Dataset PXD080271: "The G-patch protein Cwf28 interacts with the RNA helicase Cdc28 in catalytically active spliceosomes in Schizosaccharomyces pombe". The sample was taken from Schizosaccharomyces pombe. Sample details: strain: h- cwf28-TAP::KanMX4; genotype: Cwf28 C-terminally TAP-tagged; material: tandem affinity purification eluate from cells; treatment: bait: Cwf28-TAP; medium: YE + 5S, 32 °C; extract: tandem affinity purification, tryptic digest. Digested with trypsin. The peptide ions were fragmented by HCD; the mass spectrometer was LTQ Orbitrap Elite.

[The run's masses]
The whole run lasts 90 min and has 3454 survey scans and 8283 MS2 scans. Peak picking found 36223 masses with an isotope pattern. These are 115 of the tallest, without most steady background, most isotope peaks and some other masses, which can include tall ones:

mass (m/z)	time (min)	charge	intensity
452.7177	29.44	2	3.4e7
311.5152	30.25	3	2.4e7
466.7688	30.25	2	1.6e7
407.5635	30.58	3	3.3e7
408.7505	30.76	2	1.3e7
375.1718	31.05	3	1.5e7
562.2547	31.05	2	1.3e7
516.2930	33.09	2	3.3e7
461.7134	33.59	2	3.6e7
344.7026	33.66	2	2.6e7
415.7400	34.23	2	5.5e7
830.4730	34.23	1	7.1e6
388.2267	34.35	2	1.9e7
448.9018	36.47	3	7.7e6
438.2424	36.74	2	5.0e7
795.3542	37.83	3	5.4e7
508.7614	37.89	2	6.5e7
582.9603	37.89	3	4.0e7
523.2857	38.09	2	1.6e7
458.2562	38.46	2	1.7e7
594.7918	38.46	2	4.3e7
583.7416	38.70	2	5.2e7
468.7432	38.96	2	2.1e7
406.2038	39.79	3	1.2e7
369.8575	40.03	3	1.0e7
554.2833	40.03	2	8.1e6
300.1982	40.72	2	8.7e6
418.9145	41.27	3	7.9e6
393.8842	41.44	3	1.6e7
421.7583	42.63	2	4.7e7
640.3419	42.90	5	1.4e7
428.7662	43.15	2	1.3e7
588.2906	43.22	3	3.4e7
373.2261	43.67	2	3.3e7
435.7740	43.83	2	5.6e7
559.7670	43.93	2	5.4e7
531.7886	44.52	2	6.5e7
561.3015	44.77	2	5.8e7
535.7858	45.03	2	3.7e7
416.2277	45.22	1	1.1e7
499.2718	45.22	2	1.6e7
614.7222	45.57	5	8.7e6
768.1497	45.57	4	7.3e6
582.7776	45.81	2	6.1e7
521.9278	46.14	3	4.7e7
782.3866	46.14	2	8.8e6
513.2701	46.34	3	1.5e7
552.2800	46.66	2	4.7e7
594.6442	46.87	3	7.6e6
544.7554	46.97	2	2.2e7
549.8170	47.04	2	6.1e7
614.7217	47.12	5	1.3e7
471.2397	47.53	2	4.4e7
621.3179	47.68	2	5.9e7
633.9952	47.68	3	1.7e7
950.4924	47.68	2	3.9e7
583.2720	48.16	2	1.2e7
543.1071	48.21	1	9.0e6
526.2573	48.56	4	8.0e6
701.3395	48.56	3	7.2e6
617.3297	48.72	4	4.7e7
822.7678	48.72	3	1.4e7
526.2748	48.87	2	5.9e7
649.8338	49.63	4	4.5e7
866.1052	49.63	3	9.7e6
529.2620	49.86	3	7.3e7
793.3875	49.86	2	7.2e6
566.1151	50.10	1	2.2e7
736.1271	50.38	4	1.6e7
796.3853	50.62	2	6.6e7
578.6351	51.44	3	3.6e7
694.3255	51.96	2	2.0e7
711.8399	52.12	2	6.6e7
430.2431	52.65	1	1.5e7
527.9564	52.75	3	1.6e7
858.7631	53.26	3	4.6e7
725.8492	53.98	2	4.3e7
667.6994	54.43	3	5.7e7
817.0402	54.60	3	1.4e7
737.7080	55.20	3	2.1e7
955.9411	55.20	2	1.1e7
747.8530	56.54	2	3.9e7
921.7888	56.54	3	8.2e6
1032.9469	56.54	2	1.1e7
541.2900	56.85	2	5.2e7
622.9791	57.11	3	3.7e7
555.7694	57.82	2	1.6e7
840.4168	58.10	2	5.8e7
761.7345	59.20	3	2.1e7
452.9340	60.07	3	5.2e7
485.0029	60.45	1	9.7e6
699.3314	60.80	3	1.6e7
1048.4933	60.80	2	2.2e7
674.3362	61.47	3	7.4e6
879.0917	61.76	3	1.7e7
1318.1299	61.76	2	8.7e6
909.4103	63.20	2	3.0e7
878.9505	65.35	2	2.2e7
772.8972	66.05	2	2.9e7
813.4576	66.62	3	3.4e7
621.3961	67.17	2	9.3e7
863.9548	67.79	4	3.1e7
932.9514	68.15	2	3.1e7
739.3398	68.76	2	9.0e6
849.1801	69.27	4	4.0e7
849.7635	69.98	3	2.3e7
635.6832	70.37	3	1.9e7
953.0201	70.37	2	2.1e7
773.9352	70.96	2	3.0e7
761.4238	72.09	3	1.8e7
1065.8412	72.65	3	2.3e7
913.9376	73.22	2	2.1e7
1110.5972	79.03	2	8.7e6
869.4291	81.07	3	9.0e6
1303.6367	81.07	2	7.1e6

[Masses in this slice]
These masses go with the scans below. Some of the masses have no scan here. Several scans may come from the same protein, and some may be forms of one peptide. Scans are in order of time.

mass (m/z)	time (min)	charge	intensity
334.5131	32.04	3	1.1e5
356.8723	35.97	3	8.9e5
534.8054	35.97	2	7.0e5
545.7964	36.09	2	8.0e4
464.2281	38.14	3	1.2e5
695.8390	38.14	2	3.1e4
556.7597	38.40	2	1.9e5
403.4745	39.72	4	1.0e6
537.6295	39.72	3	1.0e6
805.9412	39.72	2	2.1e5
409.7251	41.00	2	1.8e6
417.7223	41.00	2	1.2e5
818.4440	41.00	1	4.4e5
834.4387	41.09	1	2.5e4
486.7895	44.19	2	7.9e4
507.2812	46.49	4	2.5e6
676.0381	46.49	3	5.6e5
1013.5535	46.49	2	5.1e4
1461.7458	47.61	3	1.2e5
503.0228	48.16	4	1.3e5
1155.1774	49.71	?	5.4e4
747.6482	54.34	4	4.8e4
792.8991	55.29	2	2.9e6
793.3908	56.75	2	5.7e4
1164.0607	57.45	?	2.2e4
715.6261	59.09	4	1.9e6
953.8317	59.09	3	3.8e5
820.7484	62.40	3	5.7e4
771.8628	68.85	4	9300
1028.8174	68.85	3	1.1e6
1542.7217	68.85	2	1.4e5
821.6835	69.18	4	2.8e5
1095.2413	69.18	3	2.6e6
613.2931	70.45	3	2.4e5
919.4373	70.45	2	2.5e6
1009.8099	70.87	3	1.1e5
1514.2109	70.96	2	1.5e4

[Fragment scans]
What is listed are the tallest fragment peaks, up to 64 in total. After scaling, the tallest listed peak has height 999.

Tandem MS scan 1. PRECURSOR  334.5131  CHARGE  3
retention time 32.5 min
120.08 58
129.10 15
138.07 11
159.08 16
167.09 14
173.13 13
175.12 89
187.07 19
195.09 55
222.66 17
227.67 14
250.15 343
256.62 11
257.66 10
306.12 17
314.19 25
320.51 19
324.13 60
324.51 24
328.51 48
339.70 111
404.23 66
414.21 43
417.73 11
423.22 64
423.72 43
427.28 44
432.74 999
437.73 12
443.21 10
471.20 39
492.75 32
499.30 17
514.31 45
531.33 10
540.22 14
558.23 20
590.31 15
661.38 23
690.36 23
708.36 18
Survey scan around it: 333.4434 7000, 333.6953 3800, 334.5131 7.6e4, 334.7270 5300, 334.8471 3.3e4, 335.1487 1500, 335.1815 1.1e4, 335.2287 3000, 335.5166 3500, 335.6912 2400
Sequence: HGEFSLRR
Match confidence: high
Source protein: Elongator complex protein 1 (elp1, O59704)
Ions assigned:
  175.12 y1
  222.66 y3²⁺
  531.33 y4
  339.70 y5²⁺
  404.23 y6²⁺
  432.74 y7²⁺
  195.09 b2
  324.13 b3
  471.20 b4
  558.23 b5
  414.21 b7²⁺
  314.19 y2-NH3
  427.28 y3-NH3
  514.31 y4-NH3
  257.66 y4-NH3²⁺
  661.38 y5-NH3
  306.12 b3-H2O
  540.22 b5-H2O
  167.09 a2
  328.51 precursor-H2O³⁺
  159.08 internal GE-CO
  187.07 internal GE
  120.08 imm(F)

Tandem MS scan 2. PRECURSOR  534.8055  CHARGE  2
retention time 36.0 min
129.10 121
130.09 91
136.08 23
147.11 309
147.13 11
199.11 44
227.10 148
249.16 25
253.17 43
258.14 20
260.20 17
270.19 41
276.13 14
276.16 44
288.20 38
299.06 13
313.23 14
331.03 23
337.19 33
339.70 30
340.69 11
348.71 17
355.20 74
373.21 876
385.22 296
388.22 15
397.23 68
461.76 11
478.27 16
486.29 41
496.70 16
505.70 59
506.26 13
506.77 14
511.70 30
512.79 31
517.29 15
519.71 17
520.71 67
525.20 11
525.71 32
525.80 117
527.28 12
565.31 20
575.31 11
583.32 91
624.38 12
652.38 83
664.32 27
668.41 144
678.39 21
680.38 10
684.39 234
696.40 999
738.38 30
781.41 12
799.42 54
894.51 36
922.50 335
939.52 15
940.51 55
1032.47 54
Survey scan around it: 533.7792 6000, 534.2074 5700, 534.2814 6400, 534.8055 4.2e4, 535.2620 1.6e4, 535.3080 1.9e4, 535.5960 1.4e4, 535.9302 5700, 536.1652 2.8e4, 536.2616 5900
Sequence: LRDPTLPEK
Match confidence: high
Source protein: Elongator complex protein 1 (elp1, O59704)
Ions assigned:
  147.11 y1
  276.16 y2
  373.21 y3
  486.29 y4
  684.39 y6
  799.42 y7
  478.27 y8²⁺
  270.19 b2
  385.22 b3
  583.32 b5
  696.40 b6
  348.71 b6²⁺
  397.23 b7²⁺
  922.50 b8
  461.76 b8²⁺
  129.10 y1-H2O
  130.09 y1-NH3
  258.14 y2-H2O
  355.20 y3-H2O
  781.41 y7-H2O
  253.17 b2-NH3
  565.31 b5-H2O
  678.39 b6-H2O
  339.70 b6-H2O²⁺
  388.22 b7-H2O²⁺
  668.41 a6
  894.51 a8
  525.80 precursor-H2O²⁺
  199.11 internal PT
  227.10 internal PE

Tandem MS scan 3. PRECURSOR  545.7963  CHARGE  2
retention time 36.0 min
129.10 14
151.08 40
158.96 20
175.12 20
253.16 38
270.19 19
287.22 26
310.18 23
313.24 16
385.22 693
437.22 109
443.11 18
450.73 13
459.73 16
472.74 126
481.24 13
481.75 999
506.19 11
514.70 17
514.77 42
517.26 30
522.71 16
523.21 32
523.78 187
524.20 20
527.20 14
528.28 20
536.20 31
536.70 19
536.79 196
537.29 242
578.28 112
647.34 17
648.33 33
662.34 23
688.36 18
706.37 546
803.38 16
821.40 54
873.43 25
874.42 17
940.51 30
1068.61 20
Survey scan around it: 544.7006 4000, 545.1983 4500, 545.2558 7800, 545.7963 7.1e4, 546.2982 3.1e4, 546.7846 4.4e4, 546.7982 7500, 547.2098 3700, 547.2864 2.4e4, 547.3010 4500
Sequence: no peptide assigned

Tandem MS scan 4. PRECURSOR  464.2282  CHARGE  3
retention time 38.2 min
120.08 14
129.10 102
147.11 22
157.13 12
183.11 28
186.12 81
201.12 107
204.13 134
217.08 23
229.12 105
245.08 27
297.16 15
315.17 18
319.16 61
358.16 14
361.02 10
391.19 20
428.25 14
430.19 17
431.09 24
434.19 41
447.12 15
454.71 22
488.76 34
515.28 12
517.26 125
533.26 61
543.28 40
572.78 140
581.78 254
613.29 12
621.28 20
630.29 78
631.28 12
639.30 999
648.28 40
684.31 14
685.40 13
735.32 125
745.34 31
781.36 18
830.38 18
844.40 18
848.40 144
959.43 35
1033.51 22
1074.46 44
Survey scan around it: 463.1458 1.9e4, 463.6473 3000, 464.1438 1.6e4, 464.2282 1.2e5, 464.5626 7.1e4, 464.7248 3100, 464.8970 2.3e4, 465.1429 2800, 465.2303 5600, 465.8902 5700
Sequence: IDEGKLSDVDDGK
Match confidence: high
Source protein: Elongator complex protein 1 (elp1, O59704)
Ions assigned:
  147.11 y1
  204.13 y2
  319.16 y3
  434.19 y4
  533.26 y5
  648.28 y6
  735.32 y7
  848.40 y8
  488.76 y9²⁺
  1033.51 y10
  517.26 y10²⁺
  581.78 y11²⁺
  639.30 y12²⁺
  229.12 b2
  358.16 b3
  543.28 b5
  129.10 y1-H2O
  186.12 y2-H2O
  830.38 y8-H2O
  572.78 y11-H2O²⁺
  630.29 y12-H2O²⁺
  201.12 a2
  515.28 a5
  217.08 internal DE-CO
  245.08 internal DE
  297.16 internal EGK-H2O
  315.17 internal EGK
  428.25 internal EGKL
  430.19 internal DEGK

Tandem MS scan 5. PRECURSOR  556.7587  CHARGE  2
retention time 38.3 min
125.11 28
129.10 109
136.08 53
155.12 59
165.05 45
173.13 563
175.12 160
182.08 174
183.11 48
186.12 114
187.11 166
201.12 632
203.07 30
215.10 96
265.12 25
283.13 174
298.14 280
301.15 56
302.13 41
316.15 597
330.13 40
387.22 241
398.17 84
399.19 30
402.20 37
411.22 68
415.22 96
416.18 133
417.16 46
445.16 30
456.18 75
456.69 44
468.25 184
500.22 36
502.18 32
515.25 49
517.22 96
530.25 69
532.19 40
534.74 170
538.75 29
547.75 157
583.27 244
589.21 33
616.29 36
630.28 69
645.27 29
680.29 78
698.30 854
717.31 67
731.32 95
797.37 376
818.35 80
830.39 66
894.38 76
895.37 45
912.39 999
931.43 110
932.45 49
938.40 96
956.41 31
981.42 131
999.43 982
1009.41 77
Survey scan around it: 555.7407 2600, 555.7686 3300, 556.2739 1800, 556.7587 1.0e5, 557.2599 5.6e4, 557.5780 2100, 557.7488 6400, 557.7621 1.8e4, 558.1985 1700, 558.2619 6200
Sequence: LSDVDDGKTY
Match confidence: high
Source protein: Elongator complex protein 1 (elp1, O59704)
Ions assigned:
  182.08 y1
  283.13 y2
  411.22 y3
  468.25 y4
  583.27 y5
  698.30 y6
  797.37 y7
  399.19 y7²⁺
  912.39 y8
  999.43 y9
  500.22 y9²⁺
  201.12 b2
  316.15 b3
  415.22 b4
  530.25 b5
  645.27 b6
  830.39 b8
  931.43 b9
  265.12 y2-H2O
  680.29 y6-H2O
  894.38 y8-H2O
  895.37 y8-NH3
  981.42 y9-H2O
  183.11 b2-H2O
  298.14 b3-H2O
  173.13 a2
  387.22 a4
  547.75 precursor-H2O²⁺
  186.12 internal GK
  187.11 internal DV-CO
  203.07 internal SD
  215.10 internal DV
  301.15 internal DGK
  302.13 internal SDV
  330.13 internal DVD
  402.20 internal DGKT
  416.18 internal DDGK
  417.16 internal SDVD
  445.16 internal DVDD
  136.08 imm(Y)

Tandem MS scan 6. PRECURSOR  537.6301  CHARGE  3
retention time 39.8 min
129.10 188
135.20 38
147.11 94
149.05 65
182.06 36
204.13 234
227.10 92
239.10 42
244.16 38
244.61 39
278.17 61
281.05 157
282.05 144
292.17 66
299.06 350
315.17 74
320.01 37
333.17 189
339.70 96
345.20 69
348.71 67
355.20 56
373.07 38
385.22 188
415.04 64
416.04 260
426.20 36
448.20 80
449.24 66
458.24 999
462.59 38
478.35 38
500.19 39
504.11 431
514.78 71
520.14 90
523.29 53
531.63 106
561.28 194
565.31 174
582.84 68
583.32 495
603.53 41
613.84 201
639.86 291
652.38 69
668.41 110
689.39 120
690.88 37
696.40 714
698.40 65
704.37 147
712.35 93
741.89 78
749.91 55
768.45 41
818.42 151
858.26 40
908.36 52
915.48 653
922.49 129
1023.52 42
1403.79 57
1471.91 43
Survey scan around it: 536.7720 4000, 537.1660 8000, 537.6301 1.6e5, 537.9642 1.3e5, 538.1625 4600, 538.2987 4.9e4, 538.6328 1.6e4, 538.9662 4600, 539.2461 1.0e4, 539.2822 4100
Against scan 2, the neutral mass is about 542.27 Da heavier. The peaks in common include that scan's b3, b5, b6, b6²⁺, b8 and y1. Moved by the same mass: that scan's y2 to 818.42 (y7 here), y3 to 915.48 (y8 here).
Sequence: LRDPTLPEKIDEGK
Match confidence: high
Source protein: Elongator complex protein 1 (elp1, O59704)
Ions assigned:
  147.11 y1
  204.13 y2
  333.17 y3
  448.20 y4
  561.28 y5
  689.39 y6
  345.20 y6²⁺
  818.42 y7
  915.48 y8
  458.24 y8²⁺
  514.78 y9²⁺
  565.31 y10²⁺
  613.84 y11²⁺
  385.22 b3
  583.32 b5
  292.17 b5²⁺
  696.40 b6
  348.71 b6²⁺
  922.49 b8
  639.86 b11²⁺
  704.37 b12²⁺
  129.10 y1-H2O
  315.17 y3-H2O
  449.24 y8-H2O²⁺
  339.70 b6-H2O²⁺
  668.41 a6
  531.63 precursor-H2O³⁺
  227.10 internal PE
  355.20 internal PEK
  712.35 internal PEKIDE

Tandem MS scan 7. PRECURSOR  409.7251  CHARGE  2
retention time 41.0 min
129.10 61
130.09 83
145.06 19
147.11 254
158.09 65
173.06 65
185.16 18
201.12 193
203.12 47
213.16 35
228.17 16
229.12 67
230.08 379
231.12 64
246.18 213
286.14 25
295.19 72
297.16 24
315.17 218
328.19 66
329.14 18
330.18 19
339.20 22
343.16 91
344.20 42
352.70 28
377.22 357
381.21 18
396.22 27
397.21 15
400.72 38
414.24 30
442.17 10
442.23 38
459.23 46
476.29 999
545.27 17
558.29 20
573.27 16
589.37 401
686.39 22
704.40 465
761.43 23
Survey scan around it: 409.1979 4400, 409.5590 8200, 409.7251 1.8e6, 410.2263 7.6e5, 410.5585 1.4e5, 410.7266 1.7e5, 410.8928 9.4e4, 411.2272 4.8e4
Sequence: GGDIVMVK
Match confidence: high
Source protein: Elongator complex protein 1 (elp1, O59704)
Ions assigned:
  147.11 y1
  246.18 y2
  377.22 y3
  476.29 y4
  589.37 y5
  295.19 y5²⁺
  704.40 y6
  352.70 y6²⁺
  761.43 y7
  381.21 y7²⁺
  230.08 b3
  343.16 b4
  442.23 b5
  573.27 b6
  129.10 y1-H2O
  130.09 y1-NH3
  228.17 y2-H2O
  686.39 y6-H2O
  315.17 a4
  414.24 a5
  545.27 a6
  400.72 precursor-H2O²⁺
  145.06 internal GD-CO
  173.06 internal GD
  185.16 internal IV-CO
  201.12 internal DI-CO
  203.12 internal VM-CO
  213.16 internal IV
  229.12 internal DI
  231.12 internal VM
  286.14 internal GDI
  328.19 internal DIV
  330.18 internal VMV
  344.20 internal IVM
  459.23 internal DIVM

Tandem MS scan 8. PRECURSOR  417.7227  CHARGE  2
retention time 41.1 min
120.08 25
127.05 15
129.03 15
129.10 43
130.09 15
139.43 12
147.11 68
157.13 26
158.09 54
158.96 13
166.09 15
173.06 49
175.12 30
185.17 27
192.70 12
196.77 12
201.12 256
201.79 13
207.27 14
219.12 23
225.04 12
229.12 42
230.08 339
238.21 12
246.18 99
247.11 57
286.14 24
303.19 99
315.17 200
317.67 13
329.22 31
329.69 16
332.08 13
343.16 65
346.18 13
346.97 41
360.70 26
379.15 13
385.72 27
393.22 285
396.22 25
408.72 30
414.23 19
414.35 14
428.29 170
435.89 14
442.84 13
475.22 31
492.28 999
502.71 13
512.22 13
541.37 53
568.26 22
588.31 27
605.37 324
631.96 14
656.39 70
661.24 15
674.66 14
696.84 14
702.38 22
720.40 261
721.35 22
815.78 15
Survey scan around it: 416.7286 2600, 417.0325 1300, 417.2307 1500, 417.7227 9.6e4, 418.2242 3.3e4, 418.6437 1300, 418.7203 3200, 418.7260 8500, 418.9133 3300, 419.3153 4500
Against scan 7, the neutral mass is about 16.00 Da heavier. Shared peaks include that scan's b3, b4, y1 and y2. Shifted by that mass, divided by the ion's charge: that scan's y3 to 393.22, y4 to 492.28, y5 to 605.37, y5²⁺ to 303.19, y6 to 720.40.
Sequence: GGDIVM[Oxidation]VK
Match confidence: high
Source protein: Elongator complex protein 1 (elp1, O59704)
Ions assigned:
  147.11 y1
  246.18 y2
  393.22 y3
  492.28 y4
  605.37 y5
  303.19 y5²⁺
  720.40 y6
  360.70 y6²⁺
  230.08 b3
  343.16 b4
  129.10 y1-H2O
  130.09 y1-NH3
  329.22 y3-CH4SO
  428.29 y4-CH4SO
  702.38 y6-H2O
  315.17 a4
  385.72 precursor-CH4SO²⁺
  408.72 precursor-H2O²⁺
  173.06 internal GD
  201.12 internal DI-CO
  219.12 internal VM[Oxidation]-CO
  229.12 internal DI
  247.11 internal VM[Oxidation]
  286.14 internal GDI
  346.18 internal VM[Oxidation]V
  475.22 internal DIVM[Oxidation]

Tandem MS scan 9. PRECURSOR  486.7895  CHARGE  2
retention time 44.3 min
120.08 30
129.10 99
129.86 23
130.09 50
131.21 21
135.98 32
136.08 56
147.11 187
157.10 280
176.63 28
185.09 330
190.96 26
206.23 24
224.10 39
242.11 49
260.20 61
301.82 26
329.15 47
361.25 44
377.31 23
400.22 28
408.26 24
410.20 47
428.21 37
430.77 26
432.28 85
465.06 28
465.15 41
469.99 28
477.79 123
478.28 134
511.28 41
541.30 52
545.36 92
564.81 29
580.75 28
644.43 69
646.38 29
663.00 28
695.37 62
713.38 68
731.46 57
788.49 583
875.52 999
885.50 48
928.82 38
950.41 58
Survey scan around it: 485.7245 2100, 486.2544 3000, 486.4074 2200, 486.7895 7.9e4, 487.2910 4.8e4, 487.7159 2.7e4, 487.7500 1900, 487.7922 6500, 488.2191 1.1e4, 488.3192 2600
Sequence: PSGSVLATIK
Match confidence: high
Source protein: Elongator complex protein 1 (elp1, O59704)
Ions assigned:
  147.11 y1
  260.20 y2
  361.25 y3
  432.28 y4
  545.36 y5
  644.43 y6
  731.46 y7
  788.49 y8
  875.52 y9
  185.09 b2
  242.11 b3
  329.15 b4
  428.21 b5
  541.30 b6
  713.38 b8
  129.10 y1-H2O
  130.09 y1-NH3
  224.10 b3-H2O
  410.20 b5-H2O
  695.37 b8-H2O
  157.10 a2
  477.79 precursor-H2O²⁺
  478.28 precursor-H2O²⁺ M+1

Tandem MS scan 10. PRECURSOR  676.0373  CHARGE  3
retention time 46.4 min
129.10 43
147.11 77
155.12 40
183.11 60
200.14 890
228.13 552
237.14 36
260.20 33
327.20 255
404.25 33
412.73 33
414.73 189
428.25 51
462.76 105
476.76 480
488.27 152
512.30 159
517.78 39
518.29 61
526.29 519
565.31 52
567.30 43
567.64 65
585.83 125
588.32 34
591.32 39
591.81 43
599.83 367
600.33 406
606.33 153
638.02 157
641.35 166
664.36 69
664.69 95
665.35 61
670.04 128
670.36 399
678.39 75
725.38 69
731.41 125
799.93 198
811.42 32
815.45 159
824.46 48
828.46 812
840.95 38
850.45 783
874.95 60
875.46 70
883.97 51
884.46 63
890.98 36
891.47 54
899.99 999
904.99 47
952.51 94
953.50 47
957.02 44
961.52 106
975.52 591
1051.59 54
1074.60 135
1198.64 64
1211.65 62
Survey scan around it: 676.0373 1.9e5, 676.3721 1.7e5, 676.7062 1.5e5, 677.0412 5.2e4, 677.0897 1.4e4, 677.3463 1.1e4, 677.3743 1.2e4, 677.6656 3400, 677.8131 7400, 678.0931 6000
Sequence: NLVTHLHHVFPNVNGSIK
Match confidence: high
Source protein: Elongator complex protein 1 (elp1, O59704)
Ions assigned:
  147.11 y1
  260.20 y2
  404.25 y4
  518.29 y5
  731.41 y7
  828.46 y8
  414.73 y8²⁺
  975.52 y9
  488.27 y9²⁺
  1074.60 y10
  1211.65 y11
  606.33 y11²⁺
  799.93 y14²⁺
  850.45 y15²⁺
  567.30 y15³⁺
  899.99 y16²⁺
  600.33 y16³⁺
  638.02 y17³⁺
  228.13 b2
  327.20 b3
  428.25 b4
  565.31 b5
  678.39 b6
  815.45 b7
  952.51 b8
  476.76 b8²⁺
  1051.59 b9
  526.29 b9²⁺
  1198.64 b10
  599.83 b10²⁺
  129.10 y1-H2O
  811.42 y8-NH3
  890.98 y16-H2O²⁺
  891.47 y16-NH3²⁺
  517.78 b9-NH3²⁺
  591.32 b10-NH3²⁺
  874.95 b16-H2O²⁺
  200.14 a2
  670.04 precursor-H2O³⁺
  670.36 precursor-NH3³⁺
  237.14 internal HV
  567.64 y15³⁺ M+1
  591.81 b10-NH3²⁺ M+1

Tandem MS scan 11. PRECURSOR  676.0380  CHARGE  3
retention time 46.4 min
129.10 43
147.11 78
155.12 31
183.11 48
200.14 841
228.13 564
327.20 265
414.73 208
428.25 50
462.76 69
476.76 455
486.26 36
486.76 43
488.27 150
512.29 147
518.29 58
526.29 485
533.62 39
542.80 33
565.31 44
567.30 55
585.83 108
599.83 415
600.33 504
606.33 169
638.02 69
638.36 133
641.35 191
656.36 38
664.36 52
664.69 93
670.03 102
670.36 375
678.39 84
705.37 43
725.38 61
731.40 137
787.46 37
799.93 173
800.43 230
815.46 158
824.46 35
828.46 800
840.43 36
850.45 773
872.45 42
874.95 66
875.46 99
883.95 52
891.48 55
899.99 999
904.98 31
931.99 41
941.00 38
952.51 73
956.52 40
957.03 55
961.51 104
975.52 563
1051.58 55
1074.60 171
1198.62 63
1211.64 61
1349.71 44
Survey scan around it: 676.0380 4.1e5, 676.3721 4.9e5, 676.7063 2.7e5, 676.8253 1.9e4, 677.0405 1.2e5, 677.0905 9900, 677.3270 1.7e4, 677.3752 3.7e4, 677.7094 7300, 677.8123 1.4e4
Same precursor as scan 10 and at about the same time. The peaks in common include that scan's y10, y11, y11²⁺, y14²⁺, y15²⁺, y15³⁺, y16²⁺ and y17³⁺.
Sequence: NLVTHLHHVFPNVNGSIK
Match confidence: high
Source protein: Elongator complex protein 1 (elp1, O59704)
Ions assigned:
  147.11 y1
  518.29 y5
  731.40 y7
  828.46 y8
  414.73 y8²⁺
  975.52 y9
  488.27 y9²⁺
  1074.60 y10
  1211.64 y11
  606.33 y11²⁺
  799.93 y14²⁺
  850.45 y15²⁺
  567.30 y15³⁺
  899.99 y16²⁺
  956.52 y17²⁺
  638.02 y17³⁺
  228.13 b2
  327.20 b3
  428.25 b4
  565.31 b5
  678.39 b6
  815.46 b7
  952.51 b8
  476.76 b8²⁺
  1051.58 b9
  526.29 b9²⁺
  599.83 b10²⁺
  705.37 b12²⁺
  840.43 b15²⁺
  883.95 b16²⁺
  129.10 y1-H2O
  600.33 y6-NH3
  891.48 y16-NH3²⁺
  874.95 b16-H2O²⁺
  931.99 b17-NH3²⁺
  200.14 a2
  787.46 a7
  670.03 precursor-H2O³⁺
  670.36 precursor-NH3³⁺
  638.36 y17³⁺ M+1
  800.43 y14²⁺ M+1
  875.46 b16-H2O²⁺ M+1
  957.03 y17²⁺ M+1

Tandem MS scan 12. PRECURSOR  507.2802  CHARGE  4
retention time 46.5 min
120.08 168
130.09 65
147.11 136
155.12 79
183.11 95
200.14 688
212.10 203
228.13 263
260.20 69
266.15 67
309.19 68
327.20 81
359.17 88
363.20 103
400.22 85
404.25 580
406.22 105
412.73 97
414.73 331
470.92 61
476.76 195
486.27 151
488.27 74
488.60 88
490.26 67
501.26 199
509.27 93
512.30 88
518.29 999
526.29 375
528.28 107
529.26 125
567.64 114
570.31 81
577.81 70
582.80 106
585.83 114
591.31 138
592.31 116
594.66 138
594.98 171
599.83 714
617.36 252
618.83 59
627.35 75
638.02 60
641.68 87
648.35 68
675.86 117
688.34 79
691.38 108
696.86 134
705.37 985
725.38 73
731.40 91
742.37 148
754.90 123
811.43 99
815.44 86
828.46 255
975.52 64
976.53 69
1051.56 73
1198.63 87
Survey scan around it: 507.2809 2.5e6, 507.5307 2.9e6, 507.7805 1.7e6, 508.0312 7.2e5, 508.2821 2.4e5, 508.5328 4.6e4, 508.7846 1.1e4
The same neutral mass as scan 11, at another charge and at about the same time. Recurring here: that scan's y1, y5, y7, y8, y8²⁺, y9, y9²⁺ and y17³⁺.
Sequence: NLVTHLHHVFPNVNGSIK
Match confidence: high
Source protein: Elongator complex protein 1 (elp1, O59704)
Ions assigned:
  147.11 y1
  260.20 y2
  404.25 y4
  518.29 y5
  617.36 y6
  309.19 y6²⁺
  731.40 y7
  828.46 y8
  414.73 y8²⁺
  975.52 y9
  488.27 y9²⁺
  638.02 y17³⁺
  228.13 b2
  327.20 b3
  815.44 b7
  476.76 b8²⁺
  526.29 b9²⁺
  599.83 b10²⁺
  400.22 b10³⁺
  648.35 b11²⁺
  705.37 b12²⁺
  754.90 b13²⁺
  130.09 y1-NH3
  501.26 y5-NH3
  811.43 y8-NH3
  406.22 y8-NH3²⁺
  591.31 b10-NH3²⁺
  696.86 b12-NH3²⁺
  200.14 a2
  212.10 internal PN
  359.17 internal FPN
  120.08 imm(F)
  976.53 y9 M+1

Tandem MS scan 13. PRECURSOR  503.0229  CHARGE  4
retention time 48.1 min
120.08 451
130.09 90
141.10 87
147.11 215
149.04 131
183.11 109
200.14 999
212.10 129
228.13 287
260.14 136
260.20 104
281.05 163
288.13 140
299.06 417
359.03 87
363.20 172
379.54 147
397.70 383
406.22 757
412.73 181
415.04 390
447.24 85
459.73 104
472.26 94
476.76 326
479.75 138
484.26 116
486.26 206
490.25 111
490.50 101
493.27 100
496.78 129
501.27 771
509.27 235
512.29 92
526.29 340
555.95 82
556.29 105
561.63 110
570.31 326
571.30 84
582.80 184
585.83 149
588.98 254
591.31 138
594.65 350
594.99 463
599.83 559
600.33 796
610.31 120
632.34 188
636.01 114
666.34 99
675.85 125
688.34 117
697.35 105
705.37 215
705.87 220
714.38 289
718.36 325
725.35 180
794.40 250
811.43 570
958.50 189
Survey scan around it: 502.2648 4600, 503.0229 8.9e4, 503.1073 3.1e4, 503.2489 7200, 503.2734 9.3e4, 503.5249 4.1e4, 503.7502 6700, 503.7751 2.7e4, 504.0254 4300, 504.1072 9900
Compared with scan 10, this peptide measures about 17.03 Da lighter. Shared peaks include that scan's b2, b8²⁺, b9²⁺, b10²⁺, y1 and y2. Moved by the same mass, divided by the ion's charge: that scan's y5 to 501.27, y7 to 714.38, y8 to 811.43, y8²⁺ to 406.22, y9 to 958.50.
Sequence: NLVTHLHHVFPNVN[Ammonia-loss]GSIK
Match confidence: medium
Source protein: Elongator complex protein 1 (elp1, O59704), if the peptide is right
Ions assigned:
  147.11 y1
  260.20 y2
  501.27 y5
  600.33 y6
  714.38 y7
  811.43 y8
  406.22 y8²⁺
  958.50 y9
  479.75 y9²⁺
  561.63 y15³⁺
  594.65 y16³⁺
  632.34 y17³⁺
  228.13 b2
  476.76 b8²⁺
  526.29 b9²⁺
  599.83 b10²⁺
  705.37 b12²⁺
  130.09 y1-NH3
  697.35 y7-NH3
  794.40 y8-NH3
  397.70 y8-NH3²⁺
  591.31 b10-NH3²⁺
  200.14 a2
  212.10 internal PN
  120.08 imm(F)
  594.99 y16³⁺ M+1
  705.87 b12²⁺ M+1

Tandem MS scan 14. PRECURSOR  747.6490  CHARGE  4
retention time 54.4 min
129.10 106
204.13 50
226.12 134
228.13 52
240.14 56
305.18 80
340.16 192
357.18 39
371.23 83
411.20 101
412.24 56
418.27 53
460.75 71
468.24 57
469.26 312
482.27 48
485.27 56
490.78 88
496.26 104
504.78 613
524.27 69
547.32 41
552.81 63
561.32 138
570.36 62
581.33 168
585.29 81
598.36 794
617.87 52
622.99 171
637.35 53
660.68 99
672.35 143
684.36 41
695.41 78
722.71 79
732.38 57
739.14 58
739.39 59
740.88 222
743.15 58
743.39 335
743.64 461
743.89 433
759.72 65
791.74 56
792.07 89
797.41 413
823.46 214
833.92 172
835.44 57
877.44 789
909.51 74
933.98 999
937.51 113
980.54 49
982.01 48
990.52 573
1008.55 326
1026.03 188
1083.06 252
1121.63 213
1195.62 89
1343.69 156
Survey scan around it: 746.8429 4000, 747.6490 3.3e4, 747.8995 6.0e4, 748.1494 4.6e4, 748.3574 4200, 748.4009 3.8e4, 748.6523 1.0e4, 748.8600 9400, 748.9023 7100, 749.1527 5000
Sequence: KEINIPQNALISWHPEHANTLYITGK
Match confidence: high
Source protein: Elongator complex protein 1 (elp1, O59704)
Ions assigned:
  204.13 y2
  305.18 y3
  418.27 y4
  581.33 y5
  909.51 y8
  980.54 y9
  490.78 y9²⁺
  1343.69 y12
  672.35 y12²⁺
  740.88 y13²⁺
  833.92 y14²⁺
  877.44 y15²⁺
  585.29 y15³⁺
  933.98 y16²⁺
  622.99 y16³⁺
  990.52 y17²⁺
  660.68 y17³⁺
  1026.03 y18²⁺
  684.36 y18³⁺
  1083.06 y19²⁺
  1195.62 y21²⁺
  797.41 y21³⁺
  371.23 b3
  485.27 b4
  598.36 b5
  695.41 b6
  823.46 b7
  412.24 b7²⁺
  937.51 b8
  469.26 b8²⁺
  1008.55 b9
  504.78 b9²⁺
  1121.63 b10
  561.32 b10²⁺
  617.87 b11²⁺
  129.10 y1-H2O
  982.01 y17-NH3²⁺
  240.14 b2-H2O
  468.24 b4-NH3
  460.75 b8-NH3²⁺
  496.26 b9-NH3²⁺
  552.81 b10-NH3²⁺
  570.36 a5
  743.15 precursor-H2O⁴⁺
  743.39 precursor-NH3⁴⁺
  226.12 internal PQ
  228.13 internal IN
  340.16 internal PQN
  357.18 internal EIN
  743.64 precursor-NH3⁴⁺ M+1
  743.89 precursor-NH3⁴⁺ M+2

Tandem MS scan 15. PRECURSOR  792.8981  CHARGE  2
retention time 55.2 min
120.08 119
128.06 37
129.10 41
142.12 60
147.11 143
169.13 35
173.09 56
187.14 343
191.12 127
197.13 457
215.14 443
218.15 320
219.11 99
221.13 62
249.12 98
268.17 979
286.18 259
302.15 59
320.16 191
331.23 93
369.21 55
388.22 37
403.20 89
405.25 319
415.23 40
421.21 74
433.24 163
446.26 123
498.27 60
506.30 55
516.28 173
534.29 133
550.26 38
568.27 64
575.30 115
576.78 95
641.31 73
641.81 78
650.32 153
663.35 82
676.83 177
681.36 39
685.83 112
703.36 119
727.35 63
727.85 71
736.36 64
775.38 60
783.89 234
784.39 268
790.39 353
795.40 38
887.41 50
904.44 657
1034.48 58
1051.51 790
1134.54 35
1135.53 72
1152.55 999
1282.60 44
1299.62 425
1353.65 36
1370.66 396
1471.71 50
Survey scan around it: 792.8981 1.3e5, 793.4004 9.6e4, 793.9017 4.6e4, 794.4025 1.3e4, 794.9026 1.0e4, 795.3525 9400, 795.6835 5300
Sequence: LTAFTFNSQEDIAK
Match confidence: high
Source protein: Elongator complex protein 1 (elp1, O59704)
Ions assigned:
  147.11 y1
  218.15 y2
  331.23 y3
  446.26 y4
  575.30 y5
  703.36 y6
  790.39 y7
  904.44 y8
  1051.51 y9
  1152.55 y10
  576.78 y10²⁺
  1299.62 y11
  650.32 y11²⁺
  1370.66 y12
  685.83 y12²⁺
  1471.71 y13
  736.36 y13²⁺
  215.14 b2
  286.18 b3
  433.24 b4
  534.29 b5
  681.36 b6
  795.40 b7
  129.10 y1-H2O
  887.41 y8-NH3
  1034.48 y9-NH3
  1134.54 y10-H2O
  1135.53 y10-NH3
  1282.60 y11-NH3
  641.31 y11-H2O²⁺
  641.81 y11-NH3²⁺
  676.83 y12-H2O²⁺
  727.35 y13-H2O²⁺
  197.13 b2-H2O
  268.17 b3-H2O
  415.23 b4-H2O
  516.28 b5-H2O
  663.35 b6-H2O
  187.14 a2
  405.25 a4
  506.30 a5
  783.89 precursor-H2O²⁺
  173.09 internal TA
  191.12 internal AF-CO
  219.11 internal AF
  221.13 internal FT-CO
  249.12 internal FT
  302.15 internal TAF-H2O
  320.16 internal TAF
  421.21 internal TAFT
  120.08 imm(F)
  727.85 y13-H2O²⁺ M+1
  784.39 precursor-H2O²⁺ M+1

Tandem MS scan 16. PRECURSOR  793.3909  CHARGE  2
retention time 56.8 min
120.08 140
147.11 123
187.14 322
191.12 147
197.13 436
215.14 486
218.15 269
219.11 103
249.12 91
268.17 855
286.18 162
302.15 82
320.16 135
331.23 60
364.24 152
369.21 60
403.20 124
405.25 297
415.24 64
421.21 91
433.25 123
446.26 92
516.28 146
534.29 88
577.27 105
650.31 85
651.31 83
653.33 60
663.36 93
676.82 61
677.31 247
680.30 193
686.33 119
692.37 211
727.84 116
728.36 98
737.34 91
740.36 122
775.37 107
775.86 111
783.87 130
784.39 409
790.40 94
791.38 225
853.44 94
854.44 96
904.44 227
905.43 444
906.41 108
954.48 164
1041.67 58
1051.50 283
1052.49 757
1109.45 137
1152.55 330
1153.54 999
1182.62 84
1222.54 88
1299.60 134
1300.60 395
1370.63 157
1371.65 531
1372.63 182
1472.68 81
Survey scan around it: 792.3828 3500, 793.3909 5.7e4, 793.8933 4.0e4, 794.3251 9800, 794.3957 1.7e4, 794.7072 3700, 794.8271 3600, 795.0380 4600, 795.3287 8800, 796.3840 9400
Relative to scan 15, the neutral mass is about 0.99 Da heavier. The peaks in common include that scan's b2, b3, b4, b5, y1, y2, y3 and y4. Moved by the same mass, divided by the ion's charge: scan 15's y7 to 791.38, y8 to 905.43, y9 to 1052.49, y10 to 1153.54, y10²⁺ to 577.27.
Sequence: LTAFTFNSQ[Deamidated]EDIAK
Match confidence: medium
Alternative assignments: LTAFTFN[Deamidated]SQEDIAK (very low)
Source protein: Elongator complex protein 1 (elp1, O59704)
Ions assigned for the leading candidate:
  147.11 y1
  218.15 y2
  331.23 y3
  446.26 y4
  791.38 y7
  905.43 y8
  1052.49 y9
  1153.54 y10
  577.27 y10²⁺
  1300.60 y11
  1371.65 y12
  686.33 y12²⁺
  1472.68 y13
  215.14 b2
  286.18 b3
  433.25 b4
  534.29 b5
  677.31 y12-H2O²⁺
  727.84 y13-H2O²⁺
  197.13 b2-H2O
  268.17 b3-H2O
  415.24 b4-H2O
  516.28 b5-H2O
  663.36 b6-H2O
  187.14 a2
  405.25 a4
  784.39 precursor-H2O²⁺
  191.12 internal AF-CO
  219.11 internal AF
  249.12 internal FT
  302.15 internal TAF-H2O
  320.16 internal TAF
  421.21 internal TAFT
  120.08 imm(F)

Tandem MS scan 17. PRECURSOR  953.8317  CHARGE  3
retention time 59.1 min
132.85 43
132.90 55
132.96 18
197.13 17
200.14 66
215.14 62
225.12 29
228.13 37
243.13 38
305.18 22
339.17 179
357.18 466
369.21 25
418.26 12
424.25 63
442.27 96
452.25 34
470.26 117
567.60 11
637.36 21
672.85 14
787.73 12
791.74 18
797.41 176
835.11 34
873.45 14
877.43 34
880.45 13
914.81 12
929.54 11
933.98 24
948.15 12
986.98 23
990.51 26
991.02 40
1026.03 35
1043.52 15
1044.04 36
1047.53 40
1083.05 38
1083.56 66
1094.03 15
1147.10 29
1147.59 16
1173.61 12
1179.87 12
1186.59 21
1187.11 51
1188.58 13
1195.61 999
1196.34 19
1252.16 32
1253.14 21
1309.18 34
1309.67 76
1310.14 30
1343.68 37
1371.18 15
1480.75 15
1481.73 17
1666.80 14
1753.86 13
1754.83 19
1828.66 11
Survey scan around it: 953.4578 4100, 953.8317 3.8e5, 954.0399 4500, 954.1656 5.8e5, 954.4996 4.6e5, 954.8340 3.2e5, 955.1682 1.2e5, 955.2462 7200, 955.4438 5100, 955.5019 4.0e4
Relative to scan 14, the neutral mass is about 128.09 Da lighter. The peaks in common include that scan's y4, y12, y15²⁺, y16²⁺, y17²⁺, y18²⁺, y19²⁺ and y21²⁺. Moved by the same mass: that scan's b3 to 243.13 (b2 here), b4 to 357.18 (b3 here), b5 to 470.26 (b4 here), b9 to 880.45 (b8 here).
Sequence: EINIPQNALISWHPEHANTLYITGK
Match confidence: high
Source protein: Elongator complex protein 1 (elp1, O59704)
Ions assigned:
  305.18 y3
  418.26 y4
  1343.68 y12
  1480.75 y13
  1753.86 y15
  877.43 y15²⁺
  933.98 y16²⁺
  990.51 y17²⁺
  1026.03 y18²⁺
  1083.05 y19²⁺
  1195.61 y21²⁺
  1252.16 y22²⁺
  835.11 y22³⁺
  1309.18 y23²⁺
  243.13 b2
  357.18 b3
  470.26 b4
  880.45 b8
  1187.11 y21-NH3²⁺
  225.12 b2-H2O
  339.17 b3-H2O
  452.25 b4-H2O
  215.14 a2
  442.27 a4
  948.15 precursor-NH3³⁺
  200.14 internal IN-CO
  228.13 internal IN
  637.36 internal PQNALI
  991.02 y17²⁺ M+1
  1309.67 y23²⁺ M+1

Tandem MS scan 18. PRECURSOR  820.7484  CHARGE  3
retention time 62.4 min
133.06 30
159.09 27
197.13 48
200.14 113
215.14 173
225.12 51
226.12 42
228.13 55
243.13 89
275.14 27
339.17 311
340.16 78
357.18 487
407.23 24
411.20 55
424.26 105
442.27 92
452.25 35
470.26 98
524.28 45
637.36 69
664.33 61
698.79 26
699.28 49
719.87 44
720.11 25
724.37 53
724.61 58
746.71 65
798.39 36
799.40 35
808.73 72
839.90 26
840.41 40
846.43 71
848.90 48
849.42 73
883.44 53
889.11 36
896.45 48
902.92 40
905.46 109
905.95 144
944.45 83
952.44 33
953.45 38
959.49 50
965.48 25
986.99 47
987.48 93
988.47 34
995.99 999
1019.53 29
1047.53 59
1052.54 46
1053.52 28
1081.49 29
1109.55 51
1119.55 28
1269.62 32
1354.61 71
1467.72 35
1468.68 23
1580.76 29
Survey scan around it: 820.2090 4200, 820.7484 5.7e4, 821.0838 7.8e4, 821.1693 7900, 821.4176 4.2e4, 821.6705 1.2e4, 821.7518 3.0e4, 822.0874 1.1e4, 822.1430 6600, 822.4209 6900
Against scan 17, the neutral mass is about 399.25 Da lighter. Shared peaks include that scan's b2, b3 and b4. Moved by the same mass, divided by the ion's charge: that scan's y12 to 944.45 (y8 here), y15 to 1354.61 (y11 here), y19²⁺ to 883.44 (y15²⁺ here), y21²⁺ to 995.99 (y17²⁺ here), y22²⁺ to 1052.54 (y18²⁺ here).
Sequence: EINIPQNALISWHPEHANTLY
Match confidence: fairly high
Source protein: Elongator complex protein 1 (elp1, O59704)
Ions assigned:
  944.45 y8
  1354.61 y11
  883.44 y15²⁺
  995.99 y17²⁺
  1052.54 y18²⁺
  1109.55 y19²⁺
  243.13 b2
  357.18 b3
  470.26 b4
  986.99 y17-H2O²⁺
  987.48 y17-NH3²⁺
  225.12 b2-H2O
  339.17 b3-H2O
  452.25 b4-H2O
  215.14 a2
  442.27 a4
  200.14 internal IN-CO
  226.12 internal PQ
  228.13 internal IN
  411.20 internal PQNA
  524.28 internal PQNAL
  637.36 internal PQNALI
  159.09 imm(W)

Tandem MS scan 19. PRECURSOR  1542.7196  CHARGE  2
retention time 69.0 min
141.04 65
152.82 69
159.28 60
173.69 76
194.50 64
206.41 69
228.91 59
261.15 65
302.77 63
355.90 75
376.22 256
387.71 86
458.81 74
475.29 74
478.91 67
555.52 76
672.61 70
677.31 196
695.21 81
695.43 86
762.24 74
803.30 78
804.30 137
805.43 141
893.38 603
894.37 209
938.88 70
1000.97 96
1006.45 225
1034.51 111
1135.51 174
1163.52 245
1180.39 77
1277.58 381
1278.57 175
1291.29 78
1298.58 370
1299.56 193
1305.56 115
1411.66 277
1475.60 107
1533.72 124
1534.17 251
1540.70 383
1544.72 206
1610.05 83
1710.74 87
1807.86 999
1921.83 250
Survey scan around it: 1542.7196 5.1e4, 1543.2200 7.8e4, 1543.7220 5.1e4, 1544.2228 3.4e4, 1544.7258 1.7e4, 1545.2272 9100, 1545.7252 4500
Sequence: IYVVC[Carbamidomethyl]GLDNENPGIEIYEISENDDVSK
Match confidence: high
Source protein: Elongator complex protein 1 (elp1, O59704)
Ions assigned:
  677.31 y6
  893.38 y8
  1006.45 y9
  1135.51 y10
  1298.58 y11
  1411.66 y12
  1540.70 y13
  1807.86 y16
  1305.56 y23²⁺
  376.22 b3
  475.29 b4
  805.43 b7
  1163.52 b10
  1277.58 b11
  1544.72 b14
  1533.72 precursor-H2O²⁺

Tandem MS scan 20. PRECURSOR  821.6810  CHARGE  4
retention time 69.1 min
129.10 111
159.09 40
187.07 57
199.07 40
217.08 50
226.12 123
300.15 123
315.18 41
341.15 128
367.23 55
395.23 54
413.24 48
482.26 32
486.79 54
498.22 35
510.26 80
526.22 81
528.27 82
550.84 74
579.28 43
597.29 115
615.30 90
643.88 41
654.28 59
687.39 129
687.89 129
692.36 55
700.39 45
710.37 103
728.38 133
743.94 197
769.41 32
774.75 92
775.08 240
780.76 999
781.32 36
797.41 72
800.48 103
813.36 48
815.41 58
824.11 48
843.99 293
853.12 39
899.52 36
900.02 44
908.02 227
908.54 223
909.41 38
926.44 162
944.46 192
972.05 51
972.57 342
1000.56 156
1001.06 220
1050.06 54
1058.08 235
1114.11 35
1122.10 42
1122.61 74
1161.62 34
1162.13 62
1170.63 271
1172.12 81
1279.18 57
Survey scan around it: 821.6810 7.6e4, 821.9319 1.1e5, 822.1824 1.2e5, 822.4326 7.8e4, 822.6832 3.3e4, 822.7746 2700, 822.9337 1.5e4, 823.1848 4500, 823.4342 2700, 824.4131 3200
Sequence: EGLLDSISEPQDGQQSLLSWKPSGSVLATIK
Match confidence: high
Source protein: Elongator complex protein 1 (elp1, O59704)
Ions assigned:
  972.57 y10
  486.79 y10²⁺
  550.84 y11²⁺
  643.88 y12²⁺
  687.39 y13²⁺
  743.94 y14²⁺
  800.48 y15²⁺
  843.99 y16²⁺
  908.02 y17²⁺
  972.05 y18²⁺
  1000.56 y19²⁺
  1058.08 y20²⁺
  1122.10 y21²⁺
  1170.63 y22²⁺
  780.76 y22³⁺
  187.07 b2
  300.15 b3
  413.24 b4
  528.27 b5
  615.30 b6
  728.38 b7
  815.41 b8
  944.46 b9
  129.10 y1-H2O
  899.52 y17-NH3²⁺
  1161.62 y22-H2O²⁺
  1162.13 y22-NH3²⁺
  395.23 b4-H2O
  510.26 b5-H2O
  597.29 b6-H2O
  710.37 b7-H2O
  797.41 b8-H2O
  926.44 b9-H2O
  700.39 a7
  199.07 internal SE-H2O
  217.08 internal SE
  226.12 internal PQ
  315.18 internal WK
  341.15 internal PQD
  526.22 internal PQDGQ
  654.28 internal PQDGQQ
  159.09 imm(W)
  687.89 y13²⁺ M+1
  900.02 y17-NH3²⁺ M+1
  1001.06 y19²⁺ M+1
  1122.61 y21²⁺ M+1

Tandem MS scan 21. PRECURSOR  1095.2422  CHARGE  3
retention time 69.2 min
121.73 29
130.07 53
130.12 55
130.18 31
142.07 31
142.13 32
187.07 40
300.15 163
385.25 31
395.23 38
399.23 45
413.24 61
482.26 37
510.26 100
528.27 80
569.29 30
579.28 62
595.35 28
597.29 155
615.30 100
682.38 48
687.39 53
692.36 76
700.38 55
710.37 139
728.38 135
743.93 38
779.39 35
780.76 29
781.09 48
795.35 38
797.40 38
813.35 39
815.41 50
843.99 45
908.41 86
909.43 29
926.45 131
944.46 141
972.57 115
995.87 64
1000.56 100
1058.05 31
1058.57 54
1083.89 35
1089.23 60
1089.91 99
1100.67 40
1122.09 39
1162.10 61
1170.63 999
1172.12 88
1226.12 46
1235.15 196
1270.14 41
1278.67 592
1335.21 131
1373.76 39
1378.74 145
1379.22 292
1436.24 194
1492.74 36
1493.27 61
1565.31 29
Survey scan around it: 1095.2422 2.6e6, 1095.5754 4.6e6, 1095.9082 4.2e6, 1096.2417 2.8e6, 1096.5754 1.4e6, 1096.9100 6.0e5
The same neutral mass as scan 20, in a different charge state and at about the same time. Recurring here: that scan's b8, b9, y10, y13²⁺, y14²⁺, y16²⁺, y19²⁺ and y22²⁺.
Sequence: EGLLDSISEPQDGQQSLLSWKPSGSVLATIK
Match confidence: high
Source protein: Elongator complex protein 1 (elp1, O59704)
Ions assigned:
  972.57 y10
  1100.67 y11
  1373.76 y13
  687.39 y13²⁺
  743.93 y14²⁺
  843.99 y16²⁺
  1000.56 y19²⁺
  1170.63 y22²⁺
  1235.15 y23²⁺
  1278.67 y24²⁺
  1335.21 y25²⁺
  1378.74 y26²⁺
  1436.24 y27²⁺
  187.07 b2
  300.15 b3
  413.24 b4
  528.27 b5
  615.30 b6
  728.38 b7
  815.41 b8
  944.46 b9
  1162.10 y22-NH3²⁺
  1270.14 y24-NH3²⁺
  395.23 b4-H2O
  510.26 b5-H2O
  597.29 b6-H2O
  710.37 b7-H2O
  797.40 b8-H2O
  926.45 b9-H2O
  385.25 a4
  700.38 a7
  1089.23 precursor-H2O³⁺
  399.23 internal GLLD

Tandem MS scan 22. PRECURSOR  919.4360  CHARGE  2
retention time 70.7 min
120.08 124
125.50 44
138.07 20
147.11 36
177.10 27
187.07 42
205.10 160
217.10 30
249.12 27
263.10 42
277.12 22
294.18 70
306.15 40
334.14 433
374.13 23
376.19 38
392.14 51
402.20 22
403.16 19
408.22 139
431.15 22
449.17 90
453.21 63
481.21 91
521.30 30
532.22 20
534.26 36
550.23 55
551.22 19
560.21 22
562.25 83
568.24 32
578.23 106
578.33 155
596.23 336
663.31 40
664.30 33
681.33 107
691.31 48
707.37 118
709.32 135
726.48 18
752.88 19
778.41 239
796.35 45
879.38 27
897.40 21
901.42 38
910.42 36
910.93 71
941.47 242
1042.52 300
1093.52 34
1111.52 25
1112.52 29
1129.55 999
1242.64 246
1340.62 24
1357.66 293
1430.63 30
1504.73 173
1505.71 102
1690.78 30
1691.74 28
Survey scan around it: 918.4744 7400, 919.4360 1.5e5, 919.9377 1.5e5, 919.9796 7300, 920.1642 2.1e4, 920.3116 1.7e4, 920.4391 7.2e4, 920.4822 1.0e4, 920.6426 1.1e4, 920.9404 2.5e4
Sequence: FGEFDISTYAEGLNFK
Match confidence: high
Source protein: Elongator complex protein 1 (elp1, O59704)
Ions assigned:
  147.11 y1
  294.18 y2
  408.22 y3
  521.30 y4
  578.33 y5
  707.37 y6
  778.41 y7
  941.47 y8
  1042.52 y9
  1129.55 y10
  1242.64 y11
  1357.66 y12
  1504.73 y13
  1690.78 y15
  205.10 b2
  334.14 b3
  481.21 b4
  596.23 b5
  709.32 b6
  796.35 b7
  897.40 b8
  1430.63 b13
  1691.74 b15
  1112.52 y10-NH3
  1340.62 y12-NH3
  578.23 b5-H2O
  691.31 b6-H2O
  879.38 b8-H2O
  177.10 a2
  306.15 a3
  453.21 a4
  568.24 a5
  681.33 a6
  910.42 precursor-H2O²⁺
  910.93 precursor-NH3²⁺
  187.07 internal GE
  249.12 internal EF-CO
  263.10 internal FD
  277.12 internal EF
  374.13 internal EFD-H2O
  376.19 internal FDI
  392.14 internal EFD
  449.17 internal GEFD
  120.08 imm(F)

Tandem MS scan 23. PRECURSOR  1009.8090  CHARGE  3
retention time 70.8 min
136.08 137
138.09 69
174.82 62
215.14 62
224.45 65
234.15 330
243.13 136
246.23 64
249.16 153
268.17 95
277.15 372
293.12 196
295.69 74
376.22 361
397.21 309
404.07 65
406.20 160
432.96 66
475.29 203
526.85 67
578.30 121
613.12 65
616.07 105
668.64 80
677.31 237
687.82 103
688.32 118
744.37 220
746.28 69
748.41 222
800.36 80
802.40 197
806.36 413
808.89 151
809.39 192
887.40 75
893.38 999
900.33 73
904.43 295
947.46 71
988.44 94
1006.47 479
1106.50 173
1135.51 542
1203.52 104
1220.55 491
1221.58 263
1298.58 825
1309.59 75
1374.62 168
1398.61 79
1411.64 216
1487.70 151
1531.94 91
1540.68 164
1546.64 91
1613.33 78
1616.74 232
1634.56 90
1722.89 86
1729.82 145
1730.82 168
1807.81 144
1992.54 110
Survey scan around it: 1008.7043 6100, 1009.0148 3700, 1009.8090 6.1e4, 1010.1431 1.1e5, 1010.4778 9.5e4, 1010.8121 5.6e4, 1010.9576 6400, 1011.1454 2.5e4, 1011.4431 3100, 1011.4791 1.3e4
Compared with scan 19, this peptide measures about 57.02 Da lighter. The peaks in common include scan 19's b4, y6, y8, y9, y10, y11, y12 and y13. Shifted by that mass: scan 19's b7 to 748.41, b10 to 1106.50, b11 to 1220.55, b14 to 1487.70.
Sequence: IYVVCGLDNENPGIEIYEISENDDVSK
Match confidence: high
Source protein: Elongator complex protein 1 (elp1, O59704)
Ions assigned:
  234.15 y2
  677.31 y6
  806.36 y7
  893.38 y8
  1006.47 y9
  1135.51 y10
  1298.58 y11
  1411.64 y12
  1540.68 y13
  904.43 y16²⁺
  277.15 b2
  376.22 b3
  475.29 b4
  578.30 b5
  748.41 b7
  1106.50 b10
  1220.55 b11
  1374.62 b13
  1487.70 b14
  1616.74 b15
  1729.82 b16
  988.44 y9-H2O
  1203.52 b11-NH3
  249.16 a2
  215.14 internal IE-CO
  243.13 internal IE
  293.12 internal YE
  397.21 internal PGIE
  406.20 internal EIY
  136.08 imm(Y)
  1730.82 b16 M+1

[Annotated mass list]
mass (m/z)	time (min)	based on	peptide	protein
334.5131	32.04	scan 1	HGEFSLRR	elp1
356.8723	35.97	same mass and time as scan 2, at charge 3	LRDPTLPEK	elp1
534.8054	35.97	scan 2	LRDPTLPEK	elp1
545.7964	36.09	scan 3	not assigned	-
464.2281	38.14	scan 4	IDEGKLSDVDDGK	elp1
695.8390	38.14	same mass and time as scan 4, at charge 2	IDEGKLSDVDDGK	elp1
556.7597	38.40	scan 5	LSDVDDGKTY	elp1
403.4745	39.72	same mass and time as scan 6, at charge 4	LRDPTLPEKIDEGK	elp1
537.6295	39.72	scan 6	LRDPTLPEKIDEGK	elp1
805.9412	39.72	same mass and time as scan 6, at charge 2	LRDPTLPEKIDEGK	elp1
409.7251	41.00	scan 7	GGDIVMVK	elp1
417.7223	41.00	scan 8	GGDIVM[Oxidation]VK	elp1
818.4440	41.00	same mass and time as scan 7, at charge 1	GGDIVMVK	elp1
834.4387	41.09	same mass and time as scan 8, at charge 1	GGDIVM[Oxidation]VK	elp1
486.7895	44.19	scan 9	PSGSVLATIK	elp1
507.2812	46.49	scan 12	NLVTHLHHVFPNVNGSIK	elp1
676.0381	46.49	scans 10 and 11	NLVTHLHHVFPNVNGSIK	elp1
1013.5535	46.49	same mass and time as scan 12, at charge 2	NLVTHLHHVFPNVNGSIK	elp1
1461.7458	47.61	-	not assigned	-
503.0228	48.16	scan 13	NLVTHLHHVFPNVN[Ammonia-loss]GSIK (uncertain)	elp1, if the peptide is right
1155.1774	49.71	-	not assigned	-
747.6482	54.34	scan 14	KEINIPQNALISWHPEHANTLYITGK	elp1
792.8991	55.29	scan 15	LTAFTFNSQEDIAK	elp1
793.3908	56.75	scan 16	LTAFTFNSQ[Deamidated]EDIAK (site uncertain)	elp1
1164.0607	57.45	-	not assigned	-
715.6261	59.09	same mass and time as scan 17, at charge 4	EINIPQNALISWHPEHANTLYITGK	elp1
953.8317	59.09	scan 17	EINIPQNALISWHPEHANTLYITGK	elp1
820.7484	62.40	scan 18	EINIPQNALISWHPEHANTLY	elp1
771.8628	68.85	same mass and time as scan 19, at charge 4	IYVVC[Carbamidomethyl]GLDNENPGIEIYEISENDDVSK	elp1
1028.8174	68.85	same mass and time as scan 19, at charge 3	IYVVC[Carbamidomethyl]GLDNENPGIEIYEISENDDVSK	elp1
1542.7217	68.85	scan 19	IYVVC[Carbamidomethyl]GLDNENPGIEIYEISENDDVSK	elp1
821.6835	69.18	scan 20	EGLLDSISEPQDGQQSLLSWKPSGSVLATIK	elp1
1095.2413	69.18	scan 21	EGLLDSISEPQDGQQSLLSWKPSGSVLATIK	elp1
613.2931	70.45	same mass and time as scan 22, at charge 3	FGEFDISTYAEGLNFK	elp1
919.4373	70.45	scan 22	FGEFDISTYAEGLNFK	elp1
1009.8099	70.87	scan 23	IYVVCGLDNENPGIEIYEISENDDVSK	elp1
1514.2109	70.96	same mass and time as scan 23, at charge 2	IYVVCGLDNENPGIEIYEISENDDVSK	elp1

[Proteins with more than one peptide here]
- Scans 1, 2, 4, 5, 6, 7, 8, 9, 10, 11, 12, 14, 15, 16, 17, 18, 19, 20, 21, 22 and 23: 15 peptides of Elongator complex protein 1 (elp1, O59704). These scans cover residues 3-20, 31-57, 94-101, 189-212, 241-271, 291-298, 338-363 and 442-471 of its 1253 residues. Scan 13 may belong here too.